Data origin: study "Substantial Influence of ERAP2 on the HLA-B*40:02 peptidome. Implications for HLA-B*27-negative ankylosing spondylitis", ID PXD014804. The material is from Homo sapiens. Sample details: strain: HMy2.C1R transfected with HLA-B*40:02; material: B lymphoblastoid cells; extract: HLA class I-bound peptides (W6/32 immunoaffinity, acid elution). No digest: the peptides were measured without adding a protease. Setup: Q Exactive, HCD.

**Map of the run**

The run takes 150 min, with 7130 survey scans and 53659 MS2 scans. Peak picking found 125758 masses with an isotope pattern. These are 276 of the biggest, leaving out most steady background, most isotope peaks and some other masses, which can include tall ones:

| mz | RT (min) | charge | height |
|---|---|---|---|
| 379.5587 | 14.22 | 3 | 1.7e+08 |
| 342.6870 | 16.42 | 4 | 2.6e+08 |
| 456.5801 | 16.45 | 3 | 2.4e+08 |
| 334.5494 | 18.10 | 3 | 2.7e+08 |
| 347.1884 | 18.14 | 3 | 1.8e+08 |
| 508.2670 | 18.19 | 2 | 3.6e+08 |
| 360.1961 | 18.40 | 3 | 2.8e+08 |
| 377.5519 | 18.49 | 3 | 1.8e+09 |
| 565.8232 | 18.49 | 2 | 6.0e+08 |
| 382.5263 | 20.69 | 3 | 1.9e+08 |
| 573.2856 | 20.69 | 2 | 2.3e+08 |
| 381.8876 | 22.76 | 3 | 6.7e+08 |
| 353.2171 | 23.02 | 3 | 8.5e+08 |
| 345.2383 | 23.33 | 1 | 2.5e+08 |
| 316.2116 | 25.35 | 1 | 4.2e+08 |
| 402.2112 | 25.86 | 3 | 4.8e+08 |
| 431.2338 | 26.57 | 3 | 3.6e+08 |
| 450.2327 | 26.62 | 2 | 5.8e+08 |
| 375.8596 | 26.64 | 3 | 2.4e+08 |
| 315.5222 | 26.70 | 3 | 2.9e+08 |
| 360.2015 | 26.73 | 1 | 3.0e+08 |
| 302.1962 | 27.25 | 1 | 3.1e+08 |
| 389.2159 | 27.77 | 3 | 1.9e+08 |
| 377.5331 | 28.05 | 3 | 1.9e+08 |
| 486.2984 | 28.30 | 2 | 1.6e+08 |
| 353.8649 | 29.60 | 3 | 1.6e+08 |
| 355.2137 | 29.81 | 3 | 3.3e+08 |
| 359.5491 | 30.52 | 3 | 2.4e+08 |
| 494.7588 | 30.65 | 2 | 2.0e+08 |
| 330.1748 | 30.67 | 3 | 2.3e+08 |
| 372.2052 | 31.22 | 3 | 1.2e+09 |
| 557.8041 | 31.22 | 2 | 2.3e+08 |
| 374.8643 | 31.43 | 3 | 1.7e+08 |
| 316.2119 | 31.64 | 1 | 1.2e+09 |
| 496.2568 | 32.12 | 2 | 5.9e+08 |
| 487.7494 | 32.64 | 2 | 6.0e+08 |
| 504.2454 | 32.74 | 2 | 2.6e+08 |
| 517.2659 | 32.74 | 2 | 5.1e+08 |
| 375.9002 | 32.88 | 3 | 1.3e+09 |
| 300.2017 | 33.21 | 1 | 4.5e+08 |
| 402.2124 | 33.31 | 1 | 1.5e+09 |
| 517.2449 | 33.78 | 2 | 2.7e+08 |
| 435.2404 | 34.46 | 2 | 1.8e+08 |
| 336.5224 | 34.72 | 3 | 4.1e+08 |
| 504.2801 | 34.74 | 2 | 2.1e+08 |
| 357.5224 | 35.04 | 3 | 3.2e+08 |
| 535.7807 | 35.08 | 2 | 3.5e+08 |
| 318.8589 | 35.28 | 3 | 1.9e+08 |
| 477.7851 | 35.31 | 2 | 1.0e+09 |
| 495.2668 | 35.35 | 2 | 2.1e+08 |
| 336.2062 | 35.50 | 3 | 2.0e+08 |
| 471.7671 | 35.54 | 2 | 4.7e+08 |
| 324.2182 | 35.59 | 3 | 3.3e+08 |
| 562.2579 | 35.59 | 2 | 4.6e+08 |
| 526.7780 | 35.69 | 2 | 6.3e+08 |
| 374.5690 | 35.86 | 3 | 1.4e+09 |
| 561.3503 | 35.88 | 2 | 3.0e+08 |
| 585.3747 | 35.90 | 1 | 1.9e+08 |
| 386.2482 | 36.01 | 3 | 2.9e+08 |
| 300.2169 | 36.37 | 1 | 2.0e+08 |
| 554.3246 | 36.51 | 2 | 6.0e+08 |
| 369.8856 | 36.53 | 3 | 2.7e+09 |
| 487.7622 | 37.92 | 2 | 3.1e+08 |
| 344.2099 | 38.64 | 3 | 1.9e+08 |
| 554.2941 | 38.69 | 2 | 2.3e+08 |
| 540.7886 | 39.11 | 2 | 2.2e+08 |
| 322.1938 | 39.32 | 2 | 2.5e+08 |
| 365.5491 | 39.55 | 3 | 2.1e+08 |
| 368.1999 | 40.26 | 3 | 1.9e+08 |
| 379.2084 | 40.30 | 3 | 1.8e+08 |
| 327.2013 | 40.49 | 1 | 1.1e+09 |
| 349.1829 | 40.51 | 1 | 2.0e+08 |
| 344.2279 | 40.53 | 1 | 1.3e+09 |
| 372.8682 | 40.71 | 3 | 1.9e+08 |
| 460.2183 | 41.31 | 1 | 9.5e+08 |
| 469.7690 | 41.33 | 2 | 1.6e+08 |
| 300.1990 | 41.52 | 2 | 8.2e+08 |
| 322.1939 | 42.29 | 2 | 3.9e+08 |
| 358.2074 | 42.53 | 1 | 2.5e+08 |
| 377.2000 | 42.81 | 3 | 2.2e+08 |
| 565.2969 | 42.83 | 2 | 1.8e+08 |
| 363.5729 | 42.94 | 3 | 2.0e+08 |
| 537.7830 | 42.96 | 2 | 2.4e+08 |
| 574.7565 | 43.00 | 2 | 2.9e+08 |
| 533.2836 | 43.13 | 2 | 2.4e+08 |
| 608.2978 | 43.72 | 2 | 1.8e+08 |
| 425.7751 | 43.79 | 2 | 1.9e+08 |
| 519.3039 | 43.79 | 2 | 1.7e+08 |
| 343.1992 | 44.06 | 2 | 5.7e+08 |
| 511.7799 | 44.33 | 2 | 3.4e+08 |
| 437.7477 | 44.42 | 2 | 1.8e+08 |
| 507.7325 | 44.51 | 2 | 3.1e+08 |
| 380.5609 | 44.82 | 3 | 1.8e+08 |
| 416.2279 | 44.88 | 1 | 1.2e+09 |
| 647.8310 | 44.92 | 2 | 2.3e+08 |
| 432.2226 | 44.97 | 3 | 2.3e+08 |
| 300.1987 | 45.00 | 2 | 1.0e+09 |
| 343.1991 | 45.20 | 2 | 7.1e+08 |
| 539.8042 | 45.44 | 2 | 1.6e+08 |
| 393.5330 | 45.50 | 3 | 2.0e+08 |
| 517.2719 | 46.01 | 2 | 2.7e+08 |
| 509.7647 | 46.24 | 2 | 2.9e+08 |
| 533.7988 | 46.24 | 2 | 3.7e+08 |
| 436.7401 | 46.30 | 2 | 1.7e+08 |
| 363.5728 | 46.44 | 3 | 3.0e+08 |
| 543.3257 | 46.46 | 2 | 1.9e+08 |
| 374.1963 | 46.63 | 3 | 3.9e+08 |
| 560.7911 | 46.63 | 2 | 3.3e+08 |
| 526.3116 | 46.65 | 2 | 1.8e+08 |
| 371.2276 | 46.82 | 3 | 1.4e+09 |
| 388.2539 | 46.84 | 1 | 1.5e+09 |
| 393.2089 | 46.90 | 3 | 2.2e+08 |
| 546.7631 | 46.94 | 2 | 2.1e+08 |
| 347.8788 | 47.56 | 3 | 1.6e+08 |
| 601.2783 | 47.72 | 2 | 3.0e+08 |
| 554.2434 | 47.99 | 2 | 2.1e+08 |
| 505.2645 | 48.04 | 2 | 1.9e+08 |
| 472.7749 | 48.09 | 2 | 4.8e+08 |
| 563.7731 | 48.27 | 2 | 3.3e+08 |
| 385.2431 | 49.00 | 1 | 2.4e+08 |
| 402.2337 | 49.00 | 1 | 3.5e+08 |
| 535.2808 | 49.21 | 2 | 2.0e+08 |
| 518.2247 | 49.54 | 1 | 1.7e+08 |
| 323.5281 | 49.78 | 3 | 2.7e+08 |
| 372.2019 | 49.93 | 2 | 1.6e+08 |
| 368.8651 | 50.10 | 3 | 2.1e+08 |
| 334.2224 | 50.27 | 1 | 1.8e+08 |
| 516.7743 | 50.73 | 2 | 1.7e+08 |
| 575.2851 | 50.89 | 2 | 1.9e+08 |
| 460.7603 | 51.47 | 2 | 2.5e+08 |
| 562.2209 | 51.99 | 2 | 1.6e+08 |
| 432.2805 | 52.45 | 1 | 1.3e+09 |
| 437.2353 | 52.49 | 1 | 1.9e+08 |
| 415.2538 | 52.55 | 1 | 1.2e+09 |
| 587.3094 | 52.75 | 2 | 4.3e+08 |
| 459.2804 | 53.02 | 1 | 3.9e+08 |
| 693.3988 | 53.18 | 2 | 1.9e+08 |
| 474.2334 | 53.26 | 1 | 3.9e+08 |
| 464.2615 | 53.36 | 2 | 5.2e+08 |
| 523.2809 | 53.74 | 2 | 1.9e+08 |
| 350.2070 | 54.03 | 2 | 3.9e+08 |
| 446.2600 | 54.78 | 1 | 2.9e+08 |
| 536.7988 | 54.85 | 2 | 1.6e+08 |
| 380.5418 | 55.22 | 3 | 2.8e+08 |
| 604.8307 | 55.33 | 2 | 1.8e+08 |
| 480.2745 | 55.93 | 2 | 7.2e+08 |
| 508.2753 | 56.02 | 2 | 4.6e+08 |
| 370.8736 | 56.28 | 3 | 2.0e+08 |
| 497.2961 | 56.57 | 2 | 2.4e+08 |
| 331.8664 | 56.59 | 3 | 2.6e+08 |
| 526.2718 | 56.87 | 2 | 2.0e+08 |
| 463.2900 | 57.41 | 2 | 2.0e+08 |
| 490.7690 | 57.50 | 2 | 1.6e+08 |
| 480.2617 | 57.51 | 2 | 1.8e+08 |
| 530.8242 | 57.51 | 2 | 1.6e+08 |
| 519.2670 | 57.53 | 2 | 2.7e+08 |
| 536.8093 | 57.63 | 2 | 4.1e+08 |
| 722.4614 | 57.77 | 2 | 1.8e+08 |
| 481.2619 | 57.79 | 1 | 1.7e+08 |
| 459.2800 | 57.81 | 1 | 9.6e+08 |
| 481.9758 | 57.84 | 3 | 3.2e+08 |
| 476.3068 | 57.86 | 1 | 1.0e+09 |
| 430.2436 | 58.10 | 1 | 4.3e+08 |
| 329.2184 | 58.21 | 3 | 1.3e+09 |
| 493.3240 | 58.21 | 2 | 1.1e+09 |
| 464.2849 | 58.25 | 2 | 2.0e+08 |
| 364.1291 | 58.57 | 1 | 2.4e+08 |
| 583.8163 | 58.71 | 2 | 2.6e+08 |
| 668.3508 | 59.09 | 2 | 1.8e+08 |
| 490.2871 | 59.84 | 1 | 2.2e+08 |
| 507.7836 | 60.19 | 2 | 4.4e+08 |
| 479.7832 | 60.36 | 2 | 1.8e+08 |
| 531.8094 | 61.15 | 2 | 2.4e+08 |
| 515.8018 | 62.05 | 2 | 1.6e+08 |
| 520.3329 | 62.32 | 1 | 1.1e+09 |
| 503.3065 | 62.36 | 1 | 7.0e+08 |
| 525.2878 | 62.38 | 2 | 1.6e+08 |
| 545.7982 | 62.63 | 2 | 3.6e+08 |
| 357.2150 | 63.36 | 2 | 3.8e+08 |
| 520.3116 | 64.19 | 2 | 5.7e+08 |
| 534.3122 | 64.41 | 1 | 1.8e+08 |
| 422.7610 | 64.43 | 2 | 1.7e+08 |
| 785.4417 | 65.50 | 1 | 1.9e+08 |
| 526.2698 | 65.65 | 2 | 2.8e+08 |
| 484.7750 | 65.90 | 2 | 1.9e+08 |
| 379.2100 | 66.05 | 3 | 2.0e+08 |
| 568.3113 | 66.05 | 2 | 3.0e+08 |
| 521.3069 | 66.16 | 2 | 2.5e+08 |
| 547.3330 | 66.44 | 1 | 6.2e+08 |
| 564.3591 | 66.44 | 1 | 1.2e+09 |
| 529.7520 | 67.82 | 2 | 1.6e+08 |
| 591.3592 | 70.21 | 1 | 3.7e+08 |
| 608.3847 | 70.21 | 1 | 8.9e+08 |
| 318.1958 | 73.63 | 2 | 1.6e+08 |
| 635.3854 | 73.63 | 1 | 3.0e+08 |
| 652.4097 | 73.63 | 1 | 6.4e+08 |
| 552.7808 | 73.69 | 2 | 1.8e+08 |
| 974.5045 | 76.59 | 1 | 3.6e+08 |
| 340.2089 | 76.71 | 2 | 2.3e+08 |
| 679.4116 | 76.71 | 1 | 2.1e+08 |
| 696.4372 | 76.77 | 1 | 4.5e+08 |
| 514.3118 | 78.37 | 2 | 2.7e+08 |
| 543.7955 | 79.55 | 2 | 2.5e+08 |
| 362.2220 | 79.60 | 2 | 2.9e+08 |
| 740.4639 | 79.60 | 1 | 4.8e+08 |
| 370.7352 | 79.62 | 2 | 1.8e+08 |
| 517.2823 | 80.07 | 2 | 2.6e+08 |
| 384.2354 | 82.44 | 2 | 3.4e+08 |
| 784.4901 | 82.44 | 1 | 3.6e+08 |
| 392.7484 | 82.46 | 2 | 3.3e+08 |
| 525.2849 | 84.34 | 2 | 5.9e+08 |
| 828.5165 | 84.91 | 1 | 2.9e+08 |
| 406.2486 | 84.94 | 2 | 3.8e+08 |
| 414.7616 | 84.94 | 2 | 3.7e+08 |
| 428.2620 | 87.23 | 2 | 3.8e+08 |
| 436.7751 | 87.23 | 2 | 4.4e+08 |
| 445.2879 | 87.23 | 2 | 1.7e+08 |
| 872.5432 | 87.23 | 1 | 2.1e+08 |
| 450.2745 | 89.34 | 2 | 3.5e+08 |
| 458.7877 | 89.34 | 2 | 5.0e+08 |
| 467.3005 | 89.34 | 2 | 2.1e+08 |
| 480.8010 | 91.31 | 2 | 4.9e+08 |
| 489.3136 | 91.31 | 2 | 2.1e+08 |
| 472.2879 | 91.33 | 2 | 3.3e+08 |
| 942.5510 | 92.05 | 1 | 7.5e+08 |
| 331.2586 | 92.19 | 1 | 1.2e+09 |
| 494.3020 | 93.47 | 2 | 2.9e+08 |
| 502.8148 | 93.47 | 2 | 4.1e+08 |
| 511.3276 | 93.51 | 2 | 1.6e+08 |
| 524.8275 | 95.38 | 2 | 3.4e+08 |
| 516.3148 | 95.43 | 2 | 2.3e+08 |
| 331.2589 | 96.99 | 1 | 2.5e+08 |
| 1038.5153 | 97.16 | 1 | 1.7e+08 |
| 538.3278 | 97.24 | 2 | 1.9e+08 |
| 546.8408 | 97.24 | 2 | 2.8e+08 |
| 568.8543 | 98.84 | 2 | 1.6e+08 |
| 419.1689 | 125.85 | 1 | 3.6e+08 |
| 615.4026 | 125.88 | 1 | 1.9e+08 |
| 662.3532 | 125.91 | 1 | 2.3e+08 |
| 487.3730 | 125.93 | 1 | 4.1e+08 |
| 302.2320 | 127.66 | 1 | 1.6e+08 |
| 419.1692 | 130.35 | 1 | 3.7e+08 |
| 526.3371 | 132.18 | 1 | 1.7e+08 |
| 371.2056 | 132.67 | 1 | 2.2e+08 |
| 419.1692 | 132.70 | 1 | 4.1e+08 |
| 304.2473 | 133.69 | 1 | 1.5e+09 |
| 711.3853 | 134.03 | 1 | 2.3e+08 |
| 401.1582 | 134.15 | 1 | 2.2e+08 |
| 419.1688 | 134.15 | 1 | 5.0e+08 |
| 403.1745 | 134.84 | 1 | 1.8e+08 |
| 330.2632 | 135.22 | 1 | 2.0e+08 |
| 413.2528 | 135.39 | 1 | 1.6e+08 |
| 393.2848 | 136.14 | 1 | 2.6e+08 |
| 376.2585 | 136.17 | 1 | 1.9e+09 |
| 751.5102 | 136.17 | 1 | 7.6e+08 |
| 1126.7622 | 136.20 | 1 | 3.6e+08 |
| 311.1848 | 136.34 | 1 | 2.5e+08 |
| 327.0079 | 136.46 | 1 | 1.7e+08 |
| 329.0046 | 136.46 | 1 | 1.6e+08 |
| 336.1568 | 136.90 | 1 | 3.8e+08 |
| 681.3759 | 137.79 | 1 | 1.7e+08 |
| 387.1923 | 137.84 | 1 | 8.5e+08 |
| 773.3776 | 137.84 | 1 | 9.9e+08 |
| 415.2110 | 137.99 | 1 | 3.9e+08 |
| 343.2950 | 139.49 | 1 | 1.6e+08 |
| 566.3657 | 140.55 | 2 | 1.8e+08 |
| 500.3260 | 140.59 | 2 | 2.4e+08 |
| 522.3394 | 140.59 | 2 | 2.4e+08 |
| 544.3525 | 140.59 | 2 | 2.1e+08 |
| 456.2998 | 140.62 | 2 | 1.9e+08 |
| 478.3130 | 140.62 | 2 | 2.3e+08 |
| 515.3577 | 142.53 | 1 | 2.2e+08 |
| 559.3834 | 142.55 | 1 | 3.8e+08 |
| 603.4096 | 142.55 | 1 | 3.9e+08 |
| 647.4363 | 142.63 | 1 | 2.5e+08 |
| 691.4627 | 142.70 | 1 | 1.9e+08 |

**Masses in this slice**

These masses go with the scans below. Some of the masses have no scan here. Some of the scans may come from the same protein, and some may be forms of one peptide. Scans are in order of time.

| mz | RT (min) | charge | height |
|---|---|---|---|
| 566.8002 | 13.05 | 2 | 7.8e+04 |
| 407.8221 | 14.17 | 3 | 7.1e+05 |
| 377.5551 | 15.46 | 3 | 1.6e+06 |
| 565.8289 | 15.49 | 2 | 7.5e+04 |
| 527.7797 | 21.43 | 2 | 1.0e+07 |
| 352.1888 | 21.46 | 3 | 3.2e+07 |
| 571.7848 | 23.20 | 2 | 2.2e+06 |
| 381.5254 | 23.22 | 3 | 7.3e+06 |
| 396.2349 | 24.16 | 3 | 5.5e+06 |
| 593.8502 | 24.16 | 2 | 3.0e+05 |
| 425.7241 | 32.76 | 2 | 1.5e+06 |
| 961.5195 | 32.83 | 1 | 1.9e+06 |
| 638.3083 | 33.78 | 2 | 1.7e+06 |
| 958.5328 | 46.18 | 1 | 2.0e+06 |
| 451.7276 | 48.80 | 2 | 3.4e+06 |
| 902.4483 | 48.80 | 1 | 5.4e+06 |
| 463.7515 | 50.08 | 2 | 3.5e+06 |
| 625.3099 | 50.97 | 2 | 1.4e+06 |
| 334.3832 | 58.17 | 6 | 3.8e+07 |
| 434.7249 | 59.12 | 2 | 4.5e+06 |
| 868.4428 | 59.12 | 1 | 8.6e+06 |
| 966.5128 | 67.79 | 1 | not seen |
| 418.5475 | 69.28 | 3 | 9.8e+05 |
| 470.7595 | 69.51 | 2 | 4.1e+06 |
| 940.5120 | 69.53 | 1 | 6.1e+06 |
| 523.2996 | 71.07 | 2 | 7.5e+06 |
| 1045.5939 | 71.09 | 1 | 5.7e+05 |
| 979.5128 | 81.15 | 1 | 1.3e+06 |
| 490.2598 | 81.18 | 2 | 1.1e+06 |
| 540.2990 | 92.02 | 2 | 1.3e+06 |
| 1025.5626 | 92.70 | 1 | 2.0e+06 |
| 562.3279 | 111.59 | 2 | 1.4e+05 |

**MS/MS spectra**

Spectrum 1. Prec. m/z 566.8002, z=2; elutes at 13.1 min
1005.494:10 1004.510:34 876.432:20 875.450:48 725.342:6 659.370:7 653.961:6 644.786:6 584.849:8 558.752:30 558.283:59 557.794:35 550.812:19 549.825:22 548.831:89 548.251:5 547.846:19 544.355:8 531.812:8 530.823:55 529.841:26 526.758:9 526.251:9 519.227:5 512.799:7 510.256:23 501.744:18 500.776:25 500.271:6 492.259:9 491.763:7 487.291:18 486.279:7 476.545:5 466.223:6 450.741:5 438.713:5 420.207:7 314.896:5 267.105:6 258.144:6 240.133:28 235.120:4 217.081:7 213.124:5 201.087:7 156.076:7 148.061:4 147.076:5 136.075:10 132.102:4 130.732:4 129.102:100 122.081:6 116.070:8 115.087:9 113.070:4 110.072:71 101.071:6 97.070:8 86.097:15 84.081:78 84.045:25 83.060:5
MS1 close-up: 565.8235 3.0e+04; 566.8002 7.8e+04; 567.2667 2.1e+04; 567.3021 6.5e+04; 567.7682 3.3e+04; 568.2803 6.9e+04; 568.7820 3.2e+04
Annotation:
- 132.10: y1
- 544.36: y4
- 659.37: y5
- 875.45: y7
- 1004.51: y8
- 258.14: b2
- 240.13: b2-H2O
- 557.79: precursor-H2O^2
- 558.28: precursor-NH3^2
- 84.05: imm. E-H2O
- 84.08: imm. K-NH3
- 86.10: imm. L/I
- 101.07: imm. Q
Peptide: KESEDQKRL, 98%
Protein: MICOS complex subunit MIC19 (CHCHD3, Q9NX63)

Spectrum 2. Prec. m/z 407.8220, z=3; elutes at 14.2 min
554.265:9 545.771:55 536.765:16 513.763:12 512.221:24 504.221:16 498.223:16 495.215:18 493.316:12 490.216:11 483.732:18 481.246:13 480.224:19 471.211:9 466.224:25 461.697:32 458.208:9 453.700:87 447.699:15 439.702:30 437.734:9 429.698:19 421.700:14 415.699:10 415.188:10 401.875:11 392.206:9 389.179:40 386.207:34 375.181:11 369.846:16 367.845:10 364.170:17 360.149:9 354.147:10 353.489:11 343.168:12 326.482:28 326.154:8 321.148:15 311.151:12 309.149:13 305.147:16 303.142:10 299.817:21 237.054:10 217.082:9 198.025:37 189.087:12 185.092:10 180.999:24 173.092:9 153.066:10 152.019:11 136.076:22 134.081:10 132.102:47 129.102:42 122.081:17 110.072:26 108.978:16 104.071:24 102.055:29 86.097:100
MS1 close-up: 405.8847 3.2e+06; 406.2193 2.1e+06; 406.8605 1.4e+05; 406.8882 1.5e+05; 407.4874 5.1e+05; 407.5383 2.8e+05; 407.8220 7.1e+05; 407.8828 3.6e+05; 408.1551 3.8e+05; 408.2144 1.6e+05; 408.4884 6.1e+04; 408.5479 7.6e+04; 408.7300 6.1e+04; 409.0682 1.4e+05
Annotation: none made
Peptide: unknown

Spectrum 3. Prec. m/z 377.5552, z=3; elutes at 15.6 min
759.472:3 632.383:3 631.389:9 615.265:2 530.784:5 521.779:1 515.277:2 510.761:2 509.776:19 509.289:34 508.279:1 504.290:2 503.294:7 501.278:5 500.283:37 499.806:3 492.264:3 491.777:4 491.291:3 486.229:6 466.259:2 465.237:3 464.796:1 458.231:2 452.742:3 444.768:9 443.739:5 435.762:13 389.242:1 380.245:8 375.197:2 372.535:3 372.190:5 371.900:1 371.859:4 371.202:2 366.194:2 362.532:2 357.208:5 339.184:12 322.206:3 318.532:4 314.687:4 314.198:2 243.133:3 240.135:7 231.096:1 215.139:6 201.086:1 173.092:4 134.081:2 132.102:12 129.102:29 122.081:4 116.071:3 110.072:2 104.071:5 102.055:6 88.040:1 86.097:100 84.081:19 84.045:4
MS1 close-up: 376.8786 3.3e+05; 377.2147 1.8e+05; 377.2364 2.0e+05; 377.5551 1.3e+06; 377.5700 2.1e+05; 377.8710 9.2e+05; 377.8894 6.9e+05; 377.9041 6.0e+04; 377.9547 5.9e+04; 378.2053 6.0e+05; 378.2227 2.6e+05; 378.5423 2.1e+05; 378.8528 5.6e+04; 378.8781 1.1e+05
Annotation:
- 132.10: y1
- 503.29: y4
- 631.39: y5
- 380.25: y6^2
- 444.77: y7^2
- 509.29: y8^2
- 243.13: b2
- 314.69: b5^2
- 500.28: b8^2
- 435.76: y7-H2O^2
- 215.14: a2
- 84.05: imm. E-H2O
- 84.08: imm. K-NH3
- 86.10: imm. L/I
- 102.06: imm. E
Peptide: IEEKKNRTL, 98%
Protein: Zinc finger-containing ubiquitin peptidase 1 (ZUP1, Q96AP4)

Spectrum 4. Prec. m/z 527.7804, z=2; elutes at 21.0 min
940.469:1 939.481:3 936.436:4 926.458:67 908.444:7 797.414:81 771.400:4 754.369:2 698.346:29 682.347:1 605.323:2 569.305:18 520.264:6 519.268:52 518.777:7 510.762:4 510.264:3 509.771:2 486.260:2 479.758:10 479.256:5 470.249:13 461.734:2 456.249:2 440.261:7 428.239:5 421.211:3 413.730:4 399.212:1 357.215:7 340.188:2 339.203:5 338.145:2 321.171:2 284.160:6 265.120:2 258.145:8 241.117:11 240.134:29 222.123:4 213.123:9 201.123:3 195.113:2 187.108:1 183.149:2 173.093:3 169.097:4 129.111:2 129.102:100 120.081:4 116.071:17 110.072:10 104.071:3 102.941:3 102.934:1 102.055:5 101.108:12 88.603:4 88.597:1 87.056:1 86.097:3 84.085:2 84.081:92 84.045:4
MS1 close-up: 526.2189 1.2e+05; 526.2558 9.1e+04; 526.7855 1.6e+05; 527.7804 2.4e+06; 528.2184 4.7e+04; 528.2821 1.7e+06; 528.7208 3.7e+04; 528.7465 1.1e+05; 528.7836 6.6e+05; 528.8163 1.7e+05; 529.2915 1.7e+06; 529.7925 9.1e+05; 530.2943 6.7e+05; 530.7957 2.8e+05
Annotation:
- 116.07: y1
- 187.11: y2
- 284.16: y3
- 440.26: y4
- 569.31: y5
- 698.35: y6
- 797.41: y7
- 399.21: y7^2
- 926.46: y8
- 258.15: b2
- 357.22: b3
- 486.26: b4
- 771.40: b6
- 470.25: b8^2
- 169.10: y2-H2O
- 908.44: y8-H2O
- 240.13: b2-H2O
- 241.12: b2-NH3
- 339.20: b3-H2O
- 340.19: b3-NH3
- 754.37: b6-NH3
- 461.73: b8-NH3^2
- 101.11: a1
- 518.78: precursor-H2O^2
- 519.27: precursor-NH3^2
- 84.05: imm. E-H2O
- 84.08: imm. K-NH3
- 102.06: imm. E
Peptide: KEVEERPAP, 99%
Protein: Actin-related protein 2/3 complex subunit 1B (ARPC1B, O15143)

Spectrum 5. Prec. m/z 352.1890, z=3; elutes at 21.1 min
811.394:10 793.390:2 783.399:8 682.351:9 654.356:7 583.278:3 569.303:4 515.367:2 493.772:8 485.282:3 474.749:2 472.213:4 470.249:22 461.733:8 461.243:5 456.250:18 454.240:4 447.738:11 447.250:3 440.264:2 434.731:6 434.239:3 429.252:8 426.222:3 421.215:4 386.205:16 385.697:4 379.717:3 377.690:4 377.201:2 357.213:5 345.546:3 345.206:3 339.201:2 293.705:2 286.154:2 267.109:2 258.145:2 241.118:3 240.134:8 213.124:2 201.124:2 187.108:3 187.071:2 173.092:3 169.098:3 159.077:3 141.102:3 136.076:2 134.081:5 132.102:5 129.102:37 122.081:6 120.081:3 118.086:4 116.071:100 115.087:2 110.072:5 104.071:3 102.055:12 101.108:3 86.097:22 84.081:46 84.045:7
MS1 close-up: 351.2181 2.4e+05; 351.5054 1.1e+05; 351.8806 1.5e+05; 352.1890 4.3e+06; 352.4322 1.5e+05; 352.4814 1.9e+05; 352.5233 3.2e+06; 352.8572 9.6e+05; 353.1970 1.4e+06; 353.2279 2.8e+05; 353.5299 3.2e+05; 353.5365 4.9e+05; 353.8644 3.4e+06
Same neutral mass as scan 4, in a different charge state and at about the same time. The peaks in common include scan 4's b2, b3, b8^2, y1, y2, y4 and y5.
Annotation:
- 116.07: y1
- 187.11: y2
- 440.26: y4
- 569.30: y5
- 258.15: b2
- 357.21: b3
- 386.21: b6^2
- 434.73: b7^2
- 470.25: b8^2
- 169.10: y2-H2O
- 240.13: b2-H2O
- 241.12: b2-NH3
- 339.20: b3-H2O
- 377.20: b6-H2O^2
- 377.69: b6-NH3^2
- 426.22: b7-NH3^2
- 461.24: b8-H2O^2
- 461.73: b8-NH3^2
- 101.11: a1
- 454.24: int ERPA
- 84.05: imm. E-H2O
- 84.08: imm. K-NH3
- 102.06: imm. E
Peptide: KEVEERPAP, 99%
Protein: Actin-related protein 2/3 complex subunit 1B (ARPC1B, O15143)

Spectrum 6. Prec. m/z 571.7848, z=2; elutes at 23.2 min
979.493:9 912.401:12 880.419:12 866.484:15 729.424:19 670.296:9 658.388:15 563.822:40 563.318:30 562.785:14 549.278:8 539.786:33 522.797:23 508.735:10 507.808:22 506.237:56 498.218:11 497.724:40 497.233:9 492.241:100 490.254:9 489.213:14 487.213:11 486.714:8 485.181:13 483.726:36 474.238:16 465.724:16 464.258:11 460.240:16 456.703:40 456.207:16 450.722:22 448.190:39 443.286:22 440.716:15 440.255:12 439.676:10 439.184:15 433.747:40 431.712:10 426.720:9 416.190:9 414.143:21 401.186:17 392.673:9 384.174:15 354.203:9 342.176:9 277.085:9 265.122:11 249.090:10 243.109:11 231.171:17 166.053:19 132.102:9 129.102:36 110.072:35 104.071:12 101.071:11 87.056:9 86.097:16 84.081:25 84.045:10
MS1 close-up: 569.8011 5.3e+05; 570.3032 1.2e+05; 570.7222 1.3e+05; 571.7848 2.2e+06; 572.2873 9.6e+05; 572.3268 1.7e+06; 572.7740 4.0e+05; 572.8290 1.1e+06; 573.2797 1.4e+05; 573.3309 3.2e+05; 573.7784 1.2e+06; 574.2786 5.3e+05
Annotation:
- 132.10: y1
- 231.17: y2
- 658.39: y6
- 729.42: y7
- 866.48: y8
- 433.75: y8^2
- 277.09: b2
- 414.14: b3
- 485.18: b4
- 670.30: b6
- 392.67: b7^2
- 912.40: b8
- 456.70: b8^2
- 506.24: b9^2
- 448.19: b8-NH3^2
- 497.23: b9-H2O^2
- 497.72: b9-NH3^2
- 249.09: a2
- 539.79: precursor-CH4SO^2
- 562.79: precursor-H2O^2
- 342.18: int NQV
- 84.05: imm. E-H2O
- 84.08: imm. K-NH3
- 86.10: imm. L/I
- 87.06: imm. N
- 101.07: imm. Q
- 110.07: imm. H
Peptide: M(+15.99)EHAGKNQVL, 99%
Protein: U5 small nuclear ribonucleoprotein 200 kDa helicase (SNRNP200, O75643)

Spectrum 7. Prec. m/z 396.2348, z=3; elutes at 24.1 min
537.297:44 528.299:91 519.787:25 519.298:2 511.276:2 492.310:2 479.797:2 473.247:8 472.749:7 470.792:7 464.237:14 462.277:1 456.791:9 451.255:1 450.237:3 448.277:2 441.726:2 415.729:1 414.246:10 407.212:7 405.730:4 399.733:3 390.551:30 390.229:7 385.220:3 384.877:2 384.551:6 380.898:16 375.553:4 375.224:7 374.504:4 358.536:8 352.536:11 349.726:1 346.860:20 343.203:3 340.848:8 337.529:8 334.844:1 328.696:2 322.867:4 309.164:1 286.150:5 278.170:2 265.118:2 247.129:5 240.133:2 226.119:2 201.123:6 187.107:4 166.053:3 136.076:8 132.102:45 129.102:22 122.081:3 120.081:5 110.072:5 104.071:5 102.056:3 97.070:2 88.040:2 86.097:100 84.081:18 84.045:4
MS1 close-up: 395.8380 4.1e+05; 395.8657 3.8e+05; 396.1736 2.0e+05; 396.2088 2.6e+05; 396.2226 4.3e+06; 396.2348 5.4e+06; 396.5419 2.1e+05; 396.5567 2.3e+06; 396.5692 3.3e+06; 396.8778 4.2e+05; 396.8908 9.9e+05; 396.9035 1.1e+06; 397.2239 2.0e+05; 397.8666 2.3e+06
Annotation:
- 132.10: y1
- 247.13: y2
- 414.25: b3
- 349.73: b5^2
- 470.79: b7^2
- 528.30: b8^2
- 240.13: b2-H2O
- 405.73: b6-NH3^2
- 462.28: b7-NH3^2
- 519.30: b8-H2O^2
- 519.79: b8-NH3^2
- 390.23: precursor-H2O^3
- 286.15: int ER
- 84.05: imm. E-H2O
- 84.08: imm. K-NH3
- 86.10: imm. L/I
- 88.04: imm. D
- 102.06: imm. E
Peptide: KERRKEIDL, 98%
Protein: U5 small nuclear ribonucleoprotein 200 kDa helicase (SNRNP200, O75643)

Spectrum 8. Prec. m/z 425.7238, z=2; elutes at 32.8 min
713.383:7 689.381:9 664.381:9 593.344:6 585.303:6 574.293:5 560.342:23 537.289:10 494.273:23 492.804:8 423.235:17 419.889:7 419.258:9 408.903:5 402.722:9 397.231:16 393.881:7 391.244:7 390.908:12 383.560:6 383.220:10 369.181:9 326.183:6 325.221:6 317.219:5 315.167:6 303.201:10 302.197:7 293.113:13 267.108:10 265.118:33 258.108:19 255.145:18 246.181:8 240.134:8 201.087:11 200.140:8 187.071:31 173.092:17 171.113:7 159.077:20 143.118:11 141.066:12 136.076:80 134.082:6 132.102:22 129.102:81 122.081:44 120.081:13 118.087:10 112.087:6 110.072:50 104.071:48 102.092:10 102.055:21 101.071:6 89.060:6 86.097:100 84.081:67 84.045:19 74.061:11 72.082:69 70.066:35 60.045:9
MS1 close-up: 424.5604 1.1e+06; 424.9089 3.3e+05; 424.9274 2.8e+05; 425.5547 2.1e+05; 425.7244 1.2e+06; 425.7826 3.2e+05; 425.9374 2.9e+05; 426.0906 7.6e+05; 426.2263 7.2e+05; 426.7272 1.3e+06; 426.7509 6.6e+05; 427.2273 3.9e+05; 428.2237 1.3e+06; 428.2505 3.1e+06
Annotation:
- 118.09: y1
- 255.15: y2
- 326.18: y3
- 423.24: y4
- 494.27: y5
- 593.34: y6
- 664.38: y7
- 187.07: b2
- 258.11: b3
- 159.08: a2
- 240.13: int APA
- 70.07: imm. P
- 72.08: imm. V
- 84.05: imm. E-H2O
- 102.06: imm. E
- 110.07: imm. H
Peptide: GEAVAPAHV, 99%
Protein: ATP-binding cassette sub-family D member 1 (ABCD1, P33897)

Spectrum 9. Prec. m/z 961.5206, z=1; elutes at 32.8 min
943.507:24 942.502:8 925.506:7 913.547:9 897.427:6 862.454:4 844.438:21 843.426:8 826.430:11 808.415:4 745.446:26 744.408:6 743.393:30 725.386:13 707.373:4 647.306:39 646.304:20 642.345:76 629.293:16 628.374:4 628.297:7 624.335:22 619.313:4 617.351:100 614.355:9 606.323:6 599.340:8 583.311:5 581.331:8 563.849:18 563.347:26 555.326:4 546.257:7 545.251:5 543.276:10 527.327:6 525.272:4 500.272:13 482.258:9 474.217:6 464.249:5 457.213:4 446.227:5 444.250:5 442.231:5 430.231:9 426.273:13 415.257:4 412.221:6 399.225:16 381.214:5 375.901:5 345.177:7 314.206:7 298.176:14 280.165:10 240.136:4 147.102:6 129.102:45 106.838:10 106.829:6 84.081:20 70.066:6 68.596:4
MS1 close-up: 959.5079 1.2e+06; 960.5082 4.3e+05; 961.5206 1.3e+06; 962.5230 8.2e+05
Annotation:
- 617.35: y6
- 745.45: y7
- 345.18: b3
- 442.23: b4
- 543.28: b5
- 642.35: b6
- 743.39: b7
- 844.44: b8
- 599.34: y6-H2O
- 525.27: b5-H2O
- 624.34: b6-H2O
- 725.39: b7-H2O
- 826.43: b8-H2O
- 614.36: a6
- 943.51: precursor-H2O
- 280.17: int PTV-H2O
- 298.18: int PTV
- 399.23: int PTVT
- 426.27: int KPTV
- 500.27: int PTVTT
- 70.07: imm. P
- 84.08: imm. K-NH3
Peptide: SEKPTVTTV, 99%
Protein: Serum paraoxonase/arylesterase 2 (PON2, Q15165)

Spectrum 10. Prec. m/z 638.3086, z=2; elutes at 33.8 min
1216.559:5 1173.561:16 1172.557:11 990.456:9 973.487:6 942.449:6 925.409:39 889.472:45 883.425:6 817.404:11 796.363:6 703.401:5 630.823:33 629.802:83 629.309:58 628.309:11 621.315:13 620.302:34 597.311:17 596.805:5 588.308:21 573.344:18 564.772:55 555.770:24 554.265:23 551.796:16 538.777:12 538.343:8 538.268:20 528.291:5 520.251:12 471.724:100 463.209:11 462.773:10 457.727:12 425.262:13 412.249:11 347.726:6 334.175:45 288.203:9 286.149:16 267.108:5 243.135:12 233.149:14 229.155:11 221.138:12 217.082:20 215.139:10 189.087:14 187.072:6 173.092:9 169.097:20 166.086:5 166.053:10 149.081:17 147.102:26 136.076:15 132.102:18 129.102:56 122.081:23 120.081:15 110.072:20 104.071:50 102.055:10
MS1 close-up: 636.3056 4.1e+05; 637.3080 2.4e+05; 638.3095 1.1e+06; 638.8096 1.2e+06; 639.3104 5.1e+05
Annotation:
- 166.09: y1
- 334.18: y3
- 990.46: y9
- 286.15: b2
- 628.31: b5
- 942.45: b8
- 471.72: b8^2
- 520.25: b9^2
- 555.77: b10^2
- 796.36: b7-NH3
- 925.41: b8-NH3
- 463.21: b8-NH3^2
- 629.31: precursor-H2O^2
- 629.80: precursor-NH3^2
- 102.06: imm. E
- 120.08: imm. F
Peptide: RERGEGQEPAF, 98%
Protein: E3 ubiquitin-protein ligase BRE1A (RNF20, Q5VTR2)

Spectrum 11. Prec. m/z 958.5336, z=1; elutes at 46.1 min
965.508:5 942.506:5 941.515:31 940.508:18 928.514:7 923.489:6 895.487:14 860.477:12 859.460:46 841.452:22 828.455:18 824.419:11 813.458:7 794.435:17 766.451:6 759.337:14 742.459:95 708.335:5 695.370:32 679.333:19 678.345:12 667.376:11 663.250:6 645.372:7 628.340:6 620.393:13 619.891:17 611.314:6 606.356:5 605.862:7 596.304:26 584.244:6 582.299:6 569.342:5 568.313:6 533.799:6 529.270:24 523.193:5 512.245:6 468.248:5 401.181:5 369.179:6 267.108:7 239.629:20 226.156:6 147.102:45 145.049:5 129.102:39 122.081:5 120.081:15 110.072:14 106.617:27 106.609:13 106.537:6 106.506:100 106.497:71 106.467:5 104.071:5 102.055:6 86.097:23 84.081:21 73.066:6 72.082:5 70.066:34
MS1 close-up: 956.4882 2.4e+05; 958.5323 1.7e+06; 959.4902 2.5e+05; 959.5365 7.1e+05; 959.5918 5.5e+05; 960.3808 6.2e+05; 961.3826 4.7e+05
Annotation:
- 742.46: y7
- 529.27: b5
- 628.34: b6
- 841.45: b8
- 569.34: y5-NH3
- 512.25: b5-NH3
- 611.31: b6-NH3
- 824.42: b8-NH3
- 813.46: a8
- 940.51: precursor-H2O
- 941.52: precursor-NH3
- 72.08: imm. V
- 102.06: imm. E
Peptide: SEGVRVNVV, 98%
Protein: Transcription initiation factor TFIID subunit 6 (TAF6, P49848)

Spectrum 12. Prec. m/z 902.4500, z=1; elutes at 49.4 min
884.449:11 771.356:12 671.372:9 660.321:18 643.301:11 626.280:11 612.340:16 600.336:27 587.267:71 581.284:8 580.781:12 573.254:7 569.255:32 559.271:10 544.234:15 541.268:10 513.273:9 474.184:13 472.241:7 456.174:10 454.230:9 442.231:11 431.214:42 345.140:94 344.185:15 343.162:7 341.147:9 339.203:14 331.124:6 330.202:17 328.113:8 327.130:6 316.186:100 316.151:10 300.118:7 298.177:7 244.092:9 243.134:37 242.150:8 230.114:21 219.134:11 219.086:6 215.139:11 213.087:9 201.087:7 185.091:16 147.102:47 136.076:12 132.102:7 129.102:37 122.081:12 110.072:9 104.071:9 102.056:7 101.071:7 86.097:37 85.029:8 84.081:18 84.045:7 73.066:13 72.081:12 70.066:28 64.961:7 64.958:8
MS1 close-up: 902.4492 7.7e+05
Annotation:
- 132.10: y1
- 219.13: y2
- 316.19: y3
- 431.21: y4
- 559.27: y5
- 660.32: y6
- 243.13: b2
- 344.19: b3
- 472.24: b4
- 587.27: b5
- 771.36: b7
- 298.18: y3-H2O
- 454.23: b4-H2O
- 569.26: b5-H2O
- 215.14: a2
- 185.09: int PS
- 213.09: int DP
- 230.11: int TQ
- 244.09: int QD
- 300.12: int DPS
- 327.13: int TQD-H2O
- 341.15: int QDP
- 345.14: int TQD
- 474.18: int ETQD
- 70.07: imm. P
- 84.05: imm. E-H2O
- 86.10: imm. L/I
- 101.07: imm. Q
- 102.06: imm. E
Peptide: IETQDPSL, 99%
Protein: Histone chaperone ASF1B (ASF1B, Q9NVP2)

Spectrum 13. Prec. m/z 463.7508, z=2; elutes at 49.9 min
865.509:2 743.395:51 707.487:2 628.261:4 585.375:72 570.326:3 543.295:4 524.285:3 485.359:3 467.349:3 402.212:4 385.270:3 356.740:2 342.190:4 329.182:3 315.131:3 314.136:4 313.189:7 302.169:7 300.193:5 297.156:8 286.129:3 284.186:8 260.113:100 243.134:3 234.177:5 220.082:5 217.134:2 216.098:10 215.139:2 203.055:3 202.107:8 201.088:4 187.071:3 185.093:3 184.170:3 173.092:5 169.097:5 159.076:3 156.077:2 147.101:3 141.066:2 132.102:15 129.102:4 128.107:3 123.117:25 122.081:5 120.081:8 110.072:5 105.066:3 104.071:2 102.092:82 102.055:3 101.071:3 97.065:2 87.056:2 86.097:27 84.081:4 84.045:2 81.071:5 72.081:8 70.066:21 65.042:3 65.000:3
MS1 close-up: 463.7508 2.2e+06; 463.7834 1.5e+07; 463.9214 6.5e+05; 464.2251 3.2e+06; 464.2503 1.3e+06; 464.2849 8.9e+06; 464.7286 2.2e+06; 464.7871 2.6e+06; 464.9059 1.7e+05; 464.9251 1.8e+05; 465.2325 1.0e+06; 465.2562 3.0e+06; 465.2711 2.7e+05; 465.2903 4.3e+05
Annotation: none made
Peptide: unknown

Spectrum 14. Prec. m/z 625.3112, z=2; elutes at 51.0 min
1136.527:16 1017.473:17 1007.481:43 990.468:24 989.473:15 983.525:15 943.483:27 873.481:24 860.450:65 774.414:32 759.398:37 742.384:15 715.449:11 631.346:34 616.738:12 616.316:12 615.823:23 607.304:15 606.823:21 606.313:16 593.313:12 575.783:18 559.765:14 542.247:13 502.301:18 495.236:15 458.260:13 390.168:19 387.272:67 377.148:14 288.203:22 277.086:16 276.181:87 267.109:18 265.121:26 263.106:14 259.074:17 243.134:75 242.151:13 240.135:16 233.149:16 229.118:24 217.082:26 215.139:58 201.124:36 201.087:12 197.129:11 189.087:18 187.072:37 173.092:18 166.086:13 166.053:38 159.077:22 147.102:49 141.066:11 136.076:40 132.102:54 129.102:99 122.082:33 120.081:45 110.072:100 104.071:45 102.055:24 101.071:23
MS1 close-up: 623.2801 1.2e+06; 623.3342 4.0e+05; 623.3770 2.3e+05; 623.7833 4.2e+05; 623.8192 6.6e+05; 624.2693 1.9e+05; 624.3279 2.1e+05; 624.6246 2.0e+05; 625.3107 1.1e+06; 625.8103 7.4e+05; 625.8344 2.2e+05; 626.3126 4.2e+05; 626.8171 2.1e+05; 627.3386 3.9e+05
Annotation:
- 132.10: y1
- 288.20: y2
- 387.27: y3
- 502.30: y4
- 631.35: y5
- 759.40: y6
- 860.45: y7
- 1007.48: y8
- 1136.53: y9
- 243.13: b2
- 390.17: b3
- 559.77: b9^2
- 943.48: y8-CH4SO
- 989.47: y8-H2O
- 990.47: y8-NH3
- 495.24: y8-H2O^2
- 215.14: a2
- 593.31: precursor-CH4SO^2
- 377.15: int M(+15.99)TQ
- 101.07: imm. Q
- 102.06: imm. E
Peptide: IEM(+15.99)TQEDVRL, 99%
Protein: U5 small nuclear ribonucleoprotein 200 kDa helicase (SNRNP200, O75643)

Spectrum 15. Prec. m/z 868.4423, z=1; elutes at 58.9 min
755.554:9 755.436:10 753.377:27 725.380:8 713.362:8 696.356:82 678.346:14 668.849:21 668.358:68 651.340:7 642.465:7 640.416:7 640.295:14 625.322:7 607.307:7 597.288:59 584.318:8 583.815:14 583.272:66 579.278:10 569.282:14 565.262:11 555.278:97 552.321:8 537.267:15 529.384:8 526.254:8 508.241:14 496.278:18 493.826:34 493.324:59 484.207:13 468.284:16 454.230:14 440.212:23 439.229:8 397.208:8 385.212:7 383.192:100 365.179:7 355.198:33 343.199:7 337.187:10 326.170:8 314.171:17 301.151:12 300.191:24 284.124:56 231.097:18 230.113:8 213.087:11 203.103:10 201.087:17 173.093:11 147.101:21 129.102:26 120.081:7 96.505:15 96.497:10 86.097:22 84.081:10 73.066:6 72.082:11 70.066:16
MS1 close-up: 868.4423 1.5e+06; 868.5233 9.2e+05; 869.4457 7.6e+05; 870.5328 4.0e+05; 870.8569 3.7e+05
Annotation:
- 173.09: y2
- 343.20: y4
- 555.28: y6
- 668.36: y7
- 201.09: b2
- 314.17: b3
- 526.25: b5
- 597.29: b6
- 696.36: b7
- 753.38: b8
- 440.21: y5-H2O
- 537.27: y6-H2O
- 508.24: b5-H2O
- 579.28: b6-H2O
- 678.35: b7-H2O
- 725.38: a8
- 284.12: int PDA
- 326.17: int LPD
- 383.19: int PDAV
- 397.21: int LPDA
- 70.07: imm. P
- 72.08: imm. V
- 86.10: imm. L/I
Peptide: AELPDAVGP, 99%
Protein: KH domain-containing RNA-binding protein QKI (QKI, Q96PU8)

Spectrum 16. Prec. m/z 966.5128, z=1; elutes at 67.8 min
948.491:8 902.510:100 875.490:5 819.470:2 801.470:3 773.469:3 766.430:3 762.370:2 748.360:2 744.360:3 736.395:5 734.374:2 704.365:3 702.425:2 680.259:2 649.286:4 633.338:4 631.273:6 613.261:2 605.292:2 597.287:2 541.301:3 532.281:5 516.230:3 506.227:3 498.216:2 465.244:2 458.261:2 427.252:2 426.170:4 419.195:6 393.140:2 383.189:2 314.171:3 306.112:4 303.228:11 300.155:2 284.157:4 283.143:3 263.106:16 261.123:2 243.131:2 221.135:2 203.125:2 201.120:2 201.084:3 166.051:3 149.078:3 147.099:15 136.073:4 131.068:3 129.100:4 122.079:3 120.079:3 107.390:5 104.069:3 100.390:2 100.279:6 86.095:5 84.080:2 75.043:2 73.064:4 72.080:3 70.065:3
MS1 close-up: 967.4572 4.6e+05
Annotation:
- 166.05: y1
- 766.43: y6
- 201.08: b2
- 419.20: b4
- 532.28: b5
- 801.47: b7
- 773.47: a7
- 902.51: precursor-CH4SO
- 948.49: precursor-H2O
- 86.10: imm. L/I
- 120.08: imm. F
Peptide: AEFAILRM(+15.99), 90%
Protein: U5 small nuclear ribonucleoprotein 200 kDa helicase (SNRNP200, O75643)

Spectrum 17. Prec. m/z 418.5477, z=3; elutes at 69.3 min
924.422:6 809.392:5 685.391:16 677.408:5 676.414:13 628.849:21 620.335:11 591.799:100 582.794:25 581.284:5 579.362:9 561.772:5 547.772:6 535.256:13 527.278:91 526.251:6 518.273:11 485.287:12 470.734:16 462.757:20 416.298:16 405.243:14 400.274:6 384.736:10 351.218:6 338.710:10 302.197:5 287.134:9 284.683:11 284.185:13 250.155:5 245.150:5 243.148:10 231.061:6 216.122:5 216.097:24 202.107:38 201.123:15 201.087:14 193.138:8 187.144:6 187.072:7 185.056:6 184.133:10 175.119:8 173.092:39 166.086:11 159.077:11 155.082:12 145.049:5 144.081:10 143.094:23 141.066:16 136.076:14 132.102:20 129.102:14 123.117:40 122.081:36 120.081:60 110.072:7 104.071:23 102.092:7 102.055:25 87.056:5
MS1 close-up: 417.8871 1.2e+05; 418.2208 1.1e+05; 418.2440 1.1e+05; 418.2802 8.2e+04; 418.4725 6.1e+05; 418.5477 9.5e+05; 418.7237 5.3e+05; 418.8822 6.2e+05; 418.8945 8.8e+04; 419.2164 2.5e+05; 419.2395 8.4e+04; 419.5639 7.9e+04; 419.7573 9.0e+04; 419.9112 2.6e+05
Annotation:
- 132.10: y1
- 405.24: y6^2
- 462.76: y7^2
- 527.28: y8^2
- 591.80: y9^2
- 201.09: b2
- 561.77: b9^2
- 518.27: y8-H2O^2
- 582.79: y9-H2O^2
- 173.09: a2
- 102.06: imm. E
- 120.08: imm. F
Peptide: AEEDRARFFL, 99%
Protein: NSFL1 cofactor p47 (NSFL1C, Q9UNZ2)

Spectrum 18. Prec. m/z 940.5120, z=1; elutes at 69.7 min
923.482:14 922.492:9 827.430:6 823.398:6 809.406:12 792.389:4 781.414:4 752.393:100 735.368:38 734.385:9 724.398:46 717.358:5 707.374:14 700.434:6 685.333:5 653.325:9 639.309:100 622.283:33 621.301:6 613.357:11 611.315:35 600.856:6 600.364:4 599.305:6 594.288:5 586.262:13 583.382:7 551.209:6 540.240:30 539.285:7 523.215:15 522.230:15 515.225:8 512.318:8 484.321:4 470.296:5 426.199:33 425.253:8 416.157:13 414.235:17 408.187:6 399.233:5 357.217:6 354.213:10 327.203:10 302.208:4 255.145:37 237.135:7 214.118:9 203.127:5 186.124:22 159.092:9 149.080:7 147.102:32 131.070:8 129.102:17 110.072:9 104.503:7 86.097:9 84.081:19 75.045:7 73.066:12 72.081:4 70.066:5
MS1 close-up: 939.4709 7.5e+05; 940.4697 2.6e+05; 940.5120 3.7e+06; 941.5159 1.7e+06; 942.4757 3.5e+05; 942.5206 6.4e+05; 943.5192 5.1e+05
Annotation:
- 302.21: y3
- 700.43: y7
- 426.20: b4
- 540.24: b5
- 639.31: b6
- 752.39: b7
- 408.19: b4-H2O
- 522.23: b5-H2O
- 523.22: b5-NH3
- 621.30: b6-H2O
- 622.28: b6-NH3
- 734.39: b7-H2O
- 735.37: b7-NH3
- 792.39: b8-NH3
- 611.32: a6
- 724.40: a7
- 922.49: precursor-H2O
- 923.48: precursor-NH3
- 186.12: int GK
- 214.12: int NV
- 327.20: int NVI
- 399.23: int GKNV
- 72.08: imm. V
- 84.08: imm. K-NH3
- 86.10: imm. L/I
Peptide: (-17.03)-QEGKNVIGL, 99%
Protein: Transgelin-2 (TAGLN2, P37802)
Looks chimeric with: NDWVAVHV, charge 1, m/z 939.47; its peaks: y2 255.15, y3 354.21, b3 416.16, y4 425.25, b4 515.23, b5 586.26, b6 685.33

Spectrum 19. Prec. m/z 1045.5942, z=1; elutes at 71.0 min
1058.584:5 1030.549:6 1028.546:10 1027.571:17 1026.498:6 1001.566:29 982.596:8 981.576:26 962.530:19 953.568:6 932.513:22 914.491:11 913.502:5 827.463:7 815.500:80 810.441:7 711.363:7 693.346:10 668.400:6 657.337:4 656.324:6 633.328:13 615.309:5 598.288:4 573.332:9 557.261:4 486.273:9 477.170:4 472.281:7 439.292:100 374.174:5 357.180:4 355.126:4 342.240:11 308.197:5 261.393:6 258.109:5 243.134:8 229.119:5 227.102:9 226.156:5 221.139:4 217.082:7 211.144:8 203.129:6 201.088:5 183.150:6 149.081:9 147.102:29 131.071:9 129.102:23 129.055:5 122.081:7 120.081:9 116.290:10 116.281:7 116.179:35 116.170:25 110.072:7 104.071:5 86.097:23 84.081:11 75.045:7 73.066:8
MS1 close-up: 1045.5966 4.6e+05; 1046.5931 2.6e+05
Annotation:
- 815.50: y7
- 486.27: b4
- 615.31: b5
- 827.46: b7
- 914.49: b8
- 598.29: b5-NH3
- 711.36: b6-NH3
- 810.44: b7-NH3
- 1027.57: precursor-H2O
- 86.10: imm. L/I
Peptide: TEVRELVSL, 99%
Protein: Cytoskeleton-associated protein 4 (CKAP4, Q07065)

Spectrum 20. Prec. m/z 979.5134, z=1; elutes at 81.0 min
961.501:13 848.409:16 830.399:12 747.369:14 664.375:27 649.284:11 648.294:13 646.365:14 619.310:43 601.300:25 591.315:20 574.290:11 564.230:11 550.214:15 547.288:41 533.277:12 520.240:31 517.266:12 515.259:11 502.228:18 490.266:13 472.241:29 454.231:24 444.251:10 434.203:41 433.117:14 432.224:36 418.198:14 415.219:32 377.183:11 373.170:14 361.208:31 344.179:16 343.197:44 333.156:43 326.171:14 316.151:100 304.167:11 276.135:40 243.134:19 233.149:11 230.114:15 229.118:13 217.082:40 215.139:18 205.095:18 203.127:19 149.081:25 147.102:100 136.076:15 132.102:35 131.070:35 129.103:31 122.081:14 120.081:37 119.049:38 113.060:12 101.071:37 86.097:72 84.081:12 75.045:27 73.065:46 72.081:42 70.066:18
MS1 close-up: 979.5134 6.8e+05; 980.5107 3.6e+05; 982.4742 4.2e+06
Annotation:
- 132.10: y1
- 233.15: y2
- 361.21: y3
- 217.08: b2
- 316.15: b3
- 415.22: b4
- 472.24: b5
- 619.31: b6
- 747.37: b7
- 848.41: b8
- 215.14: y2-H2O
- 343.20: y3-H2O
- 490.27: y4-H2O
- 547.29: y5-H2O
- 454.23: b5-H2O
- 601.30: b6-H2O
- 830.40: b8-H2O
- 591.32: a6
- 961.50: precursor-H2O
- 205.10: int GF
- 229.12: int EV
- 230.11: int QT
- 276.14: int FQ
- 304.17: int VGF
- 333.16: int GFQ
- 377.18: int FQT
- 432.22: int VGFQ
- 434.20: int GFQT
- 72.08: imm. V
- 86.10: imm. L/I
- 101.07: imm. Q
- 120.08: imm. F
Peptide: SEVVGFQTL, 99%
Protein: Protein phosphatase 1 regulatory subunit 15B (PPP1R15B, Q5SWA1)

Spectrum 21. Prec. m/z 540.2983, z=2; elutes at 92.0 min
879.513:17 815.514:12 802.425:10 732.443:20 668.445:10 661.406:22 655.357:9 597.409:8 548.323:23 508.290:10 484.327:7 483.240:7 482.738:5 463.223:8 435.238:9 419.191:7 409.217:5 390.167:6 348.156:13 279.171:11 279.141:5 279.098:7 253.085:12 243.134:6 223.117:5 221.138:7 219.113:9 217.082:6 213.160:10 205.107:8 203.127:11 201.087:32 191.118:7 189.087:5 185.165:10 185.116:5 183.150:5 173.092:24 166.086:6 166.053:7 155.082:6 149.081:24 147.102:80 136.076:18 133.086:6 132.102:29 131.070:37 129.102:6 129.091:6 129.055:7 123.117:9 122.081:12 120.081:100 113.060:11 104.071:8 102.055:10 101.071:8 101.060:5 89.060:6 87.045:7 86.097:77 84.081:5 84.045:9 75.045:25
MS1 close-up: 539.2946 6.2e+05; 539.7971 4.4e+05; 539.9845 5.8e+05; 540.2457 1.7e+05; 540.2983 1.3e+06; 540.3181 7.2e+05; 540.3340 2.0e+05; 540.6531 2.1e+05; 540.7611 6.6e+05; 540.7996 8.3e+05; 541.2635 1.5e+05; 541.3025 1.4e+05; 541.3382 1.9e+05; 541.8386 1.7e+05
Relative to scan 16, this peptide measures about 113.08 Da heavier. Recurring here: that scan's b2 and b4. Moved by the same mass: that scan's y6 to 879.51 (y7 here).
Annotation:
- 132.10: y1
- 435.24: y3
- 548.32: y4
- 661.41: y5
- 732.44: y6
- 879.51: y7
- 201.09: b2
- 348.16: b3
- 419.19: b4
- 484.33: y4-CH4SO
- 597.41: y5-CH4SO
- 668.45: y6-CH4SO
- 815.51: y7-CH4SO
- 173.09: a2
- 191.12: int FA-CO
- 219.11: int FA
- 84.05: imm. E-H2O
- 86.10: imm. L/I
- 102.06: imm. E
- 120.08: imm. F
Peptide: AEFAILRM(+15.99)L, 99%
Protein: U5 small nuclear ribonucleoprotein 200 kDa helicase (SNRNP200, O75643)

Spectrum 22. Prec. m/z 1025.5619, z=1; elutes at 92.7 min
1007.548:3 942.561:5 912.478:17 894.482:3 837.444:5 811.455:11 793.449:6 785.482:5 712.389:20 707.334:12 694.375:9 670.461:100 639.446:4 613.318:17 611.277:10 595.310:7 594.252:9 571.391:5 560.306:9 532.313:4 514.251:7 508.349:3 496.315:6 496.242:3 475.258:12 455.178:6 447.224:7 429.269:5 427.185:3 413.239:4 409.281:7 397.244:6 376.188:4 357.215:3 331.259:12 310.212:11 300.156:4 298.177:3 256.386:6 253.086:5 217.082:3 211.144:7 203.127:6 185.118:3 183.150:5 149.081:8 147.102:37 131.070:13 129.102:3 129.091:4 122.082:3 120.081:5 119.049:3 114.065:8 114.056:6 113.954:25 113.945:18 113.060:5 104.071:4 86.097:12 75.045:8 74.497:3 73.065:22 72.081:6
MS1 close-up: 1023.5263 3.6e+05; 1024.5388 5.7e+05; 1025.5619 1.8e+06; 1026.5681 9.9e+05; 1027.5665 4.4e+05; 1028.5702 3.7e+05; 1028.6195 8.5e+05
Annotation:
- 571.39: y5
- 670.46: y6
- 785.48: y7
- 455.18: b4
- 611.28: b5
- 837.44: b7
- 594.25: b5-NH3
- 707.33: b6-NH3
- 427.19: a4
- 1007.55: precursor-H2O
- 72.08: imm. V
- 86.10: imm. L/I
Peptide: (-17.03)-QEDVRLIGL, 99%
Protein: U5 small nuclear ribonucleoprotein 200 kDa helicase (SNRNP200, O75643)

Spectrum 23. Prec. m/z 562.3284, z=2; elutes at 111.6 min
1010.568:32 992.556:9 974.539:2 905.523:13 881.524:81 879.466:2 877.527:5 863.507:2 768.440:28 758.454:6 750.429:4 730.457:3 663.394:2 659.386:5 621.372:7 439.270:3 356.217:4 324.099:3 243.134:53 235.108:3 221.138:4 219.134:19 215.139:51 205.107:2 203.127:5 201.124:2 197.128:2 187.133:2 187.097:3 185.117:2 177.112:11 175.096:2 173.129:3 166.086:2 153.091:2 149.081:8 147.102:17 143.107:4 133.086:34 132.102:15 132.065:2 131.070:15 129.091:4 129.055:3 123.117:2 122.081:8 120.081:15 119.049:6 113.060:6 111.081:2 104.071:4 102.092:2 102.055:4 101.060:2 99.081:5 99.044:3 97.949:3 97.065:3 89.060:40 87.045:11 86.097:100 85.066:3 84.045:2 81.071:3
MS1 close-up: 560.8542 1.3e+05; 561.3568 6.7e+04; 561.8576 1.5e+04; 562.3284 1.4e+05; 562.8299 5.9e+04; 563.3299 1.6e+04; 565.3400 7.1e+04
Annotation:
- 132.10: y1
- 219.13: y2
- 621.37: y5
- 768.44: y6
- 881.52: y7
- 1010.57: y8
- 243.13: b2
- 356.22: b3
- 659.39: b5
- 758.45: b6
- 905.52: b7
- 992.56: b8
- 201.12: y2-H2O
- 750.43: y6-H2O
- 863.51: y7-H2O
- 974.54: b8-H2O
- 215.14: a2
- 730.46: a6
- 877.53: a7
- 235.11: int FS
- 84.05: imm. E-H2O
- 86.10: imm. L/I
- 102.06: imm. E
- 120.08: imm. F
Peptide: IELFRVFSL, 99%
Protein: U5 small nuclear ribonucleoprotein 200 kDa helicase (SNRNP200, O75643)

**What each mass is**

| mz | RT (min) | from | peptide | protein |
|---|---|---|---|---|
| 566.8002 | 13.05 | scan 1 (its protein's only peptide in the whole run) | KESEDQKRL | CHCHD3 (rests on one peptide) |
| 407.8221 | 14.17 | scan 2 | unknown | - |
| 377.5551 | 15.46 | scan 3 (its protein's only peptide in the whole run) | IEEKKNRTL | ZUP1 (rests on one peptide) |
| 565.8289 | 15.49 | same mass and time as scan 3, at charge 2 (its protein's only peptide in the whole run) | IEEKKNRTL | ZUP1 (rests on one peptide) |
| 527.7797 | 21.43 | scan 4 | KEVEERPAP | ARPC1B |
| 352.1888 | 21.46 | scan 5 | KEVEERPAP | ARPC1B |
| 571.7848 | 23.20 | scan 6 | M(+15.99)EHAGKNQVL | SNRNP200 |
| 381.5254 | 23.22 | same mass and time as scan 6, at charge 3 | M(+15.99)EHAGKNQVL | SNRNP200 |
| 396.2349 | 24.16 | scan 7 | KERRKEIDL | SNRNP200 |
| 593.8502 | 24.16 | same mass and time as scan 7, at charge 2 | KERRKEIDL | SNRNP200 |
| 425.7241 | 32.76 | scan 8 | GEAVAPAHV | ABCD1 |
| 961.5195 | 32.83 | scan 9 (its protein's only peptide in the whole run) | SEKPTVTTV | PON2 (rests on one peptide) |
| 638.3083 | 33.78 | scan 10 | RERGEGQEPAF | RNF20 |
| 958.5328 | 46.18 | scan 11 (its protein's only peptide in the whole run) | SEGVRVNVV | TAF6 (rests on one peptide) |
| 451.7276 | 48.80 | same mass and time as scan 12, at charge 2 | IETQDPSL | ASF1B |
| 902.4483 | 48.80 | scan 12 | IETQDPSL | ASF1B |
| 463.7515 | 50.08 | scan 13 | unknown | - |
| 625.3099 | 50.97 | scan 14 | IEM(+15.99)TQEDVRL | SNRNP200 |
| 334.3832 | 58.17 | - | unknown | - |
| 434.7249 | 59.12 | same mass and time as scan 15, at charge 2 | AELPDAVGP | QKI |
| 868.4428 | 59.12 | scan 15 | AELPDAVGP | QKI |
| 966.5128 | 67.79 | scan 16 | AEFAILRM(+15.99) | SNRNP200 |
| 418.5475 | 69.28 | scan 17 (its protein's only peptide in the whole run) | AEEDRARFFL | NSFL1C (rests on one peptide) |
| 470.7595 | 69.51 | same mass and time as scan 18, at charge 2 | (-17.03)-QEGKNVIGL | TAGLN2 |
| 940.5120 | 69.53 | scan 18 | (-17.03)-QEGKNVIGL | TAGLN2 |
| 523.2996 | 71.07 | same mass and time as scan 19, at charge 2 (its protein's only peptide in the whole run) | TEVRELVSL | CKAP4 (rests on one peptide) |
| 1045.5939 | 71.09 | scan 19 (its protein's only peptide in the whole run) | TEVRELVSL | CKAP4 (rests on one peptide) |
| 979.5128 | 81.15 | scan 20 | SEVVGFQTL | PPP1R15B |
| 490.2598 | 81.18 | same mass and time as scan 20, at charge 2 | SEVVGFQTL | PPP1R15B |
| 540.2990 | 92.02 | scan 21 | AEFAILRM(+15.99)L | SNRNP200 |
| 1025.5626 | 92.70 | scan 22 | (-17.03)-QEDVRLIGL | SNRNP200 |
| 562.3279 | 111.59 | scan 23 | IELFRVFSL | SNRNP200 |

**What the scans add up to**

- Scans 6, 7, 14, 16, 21, 22 and 23: 7 peptides of U5 small nuclear ribonucleoprotein 200 kDa helicase (SNRNP200, O75643). These scans cover residues 151-159, 639-651, 713-722, 1012-1020 and 1360-1368 of its 2136 residues.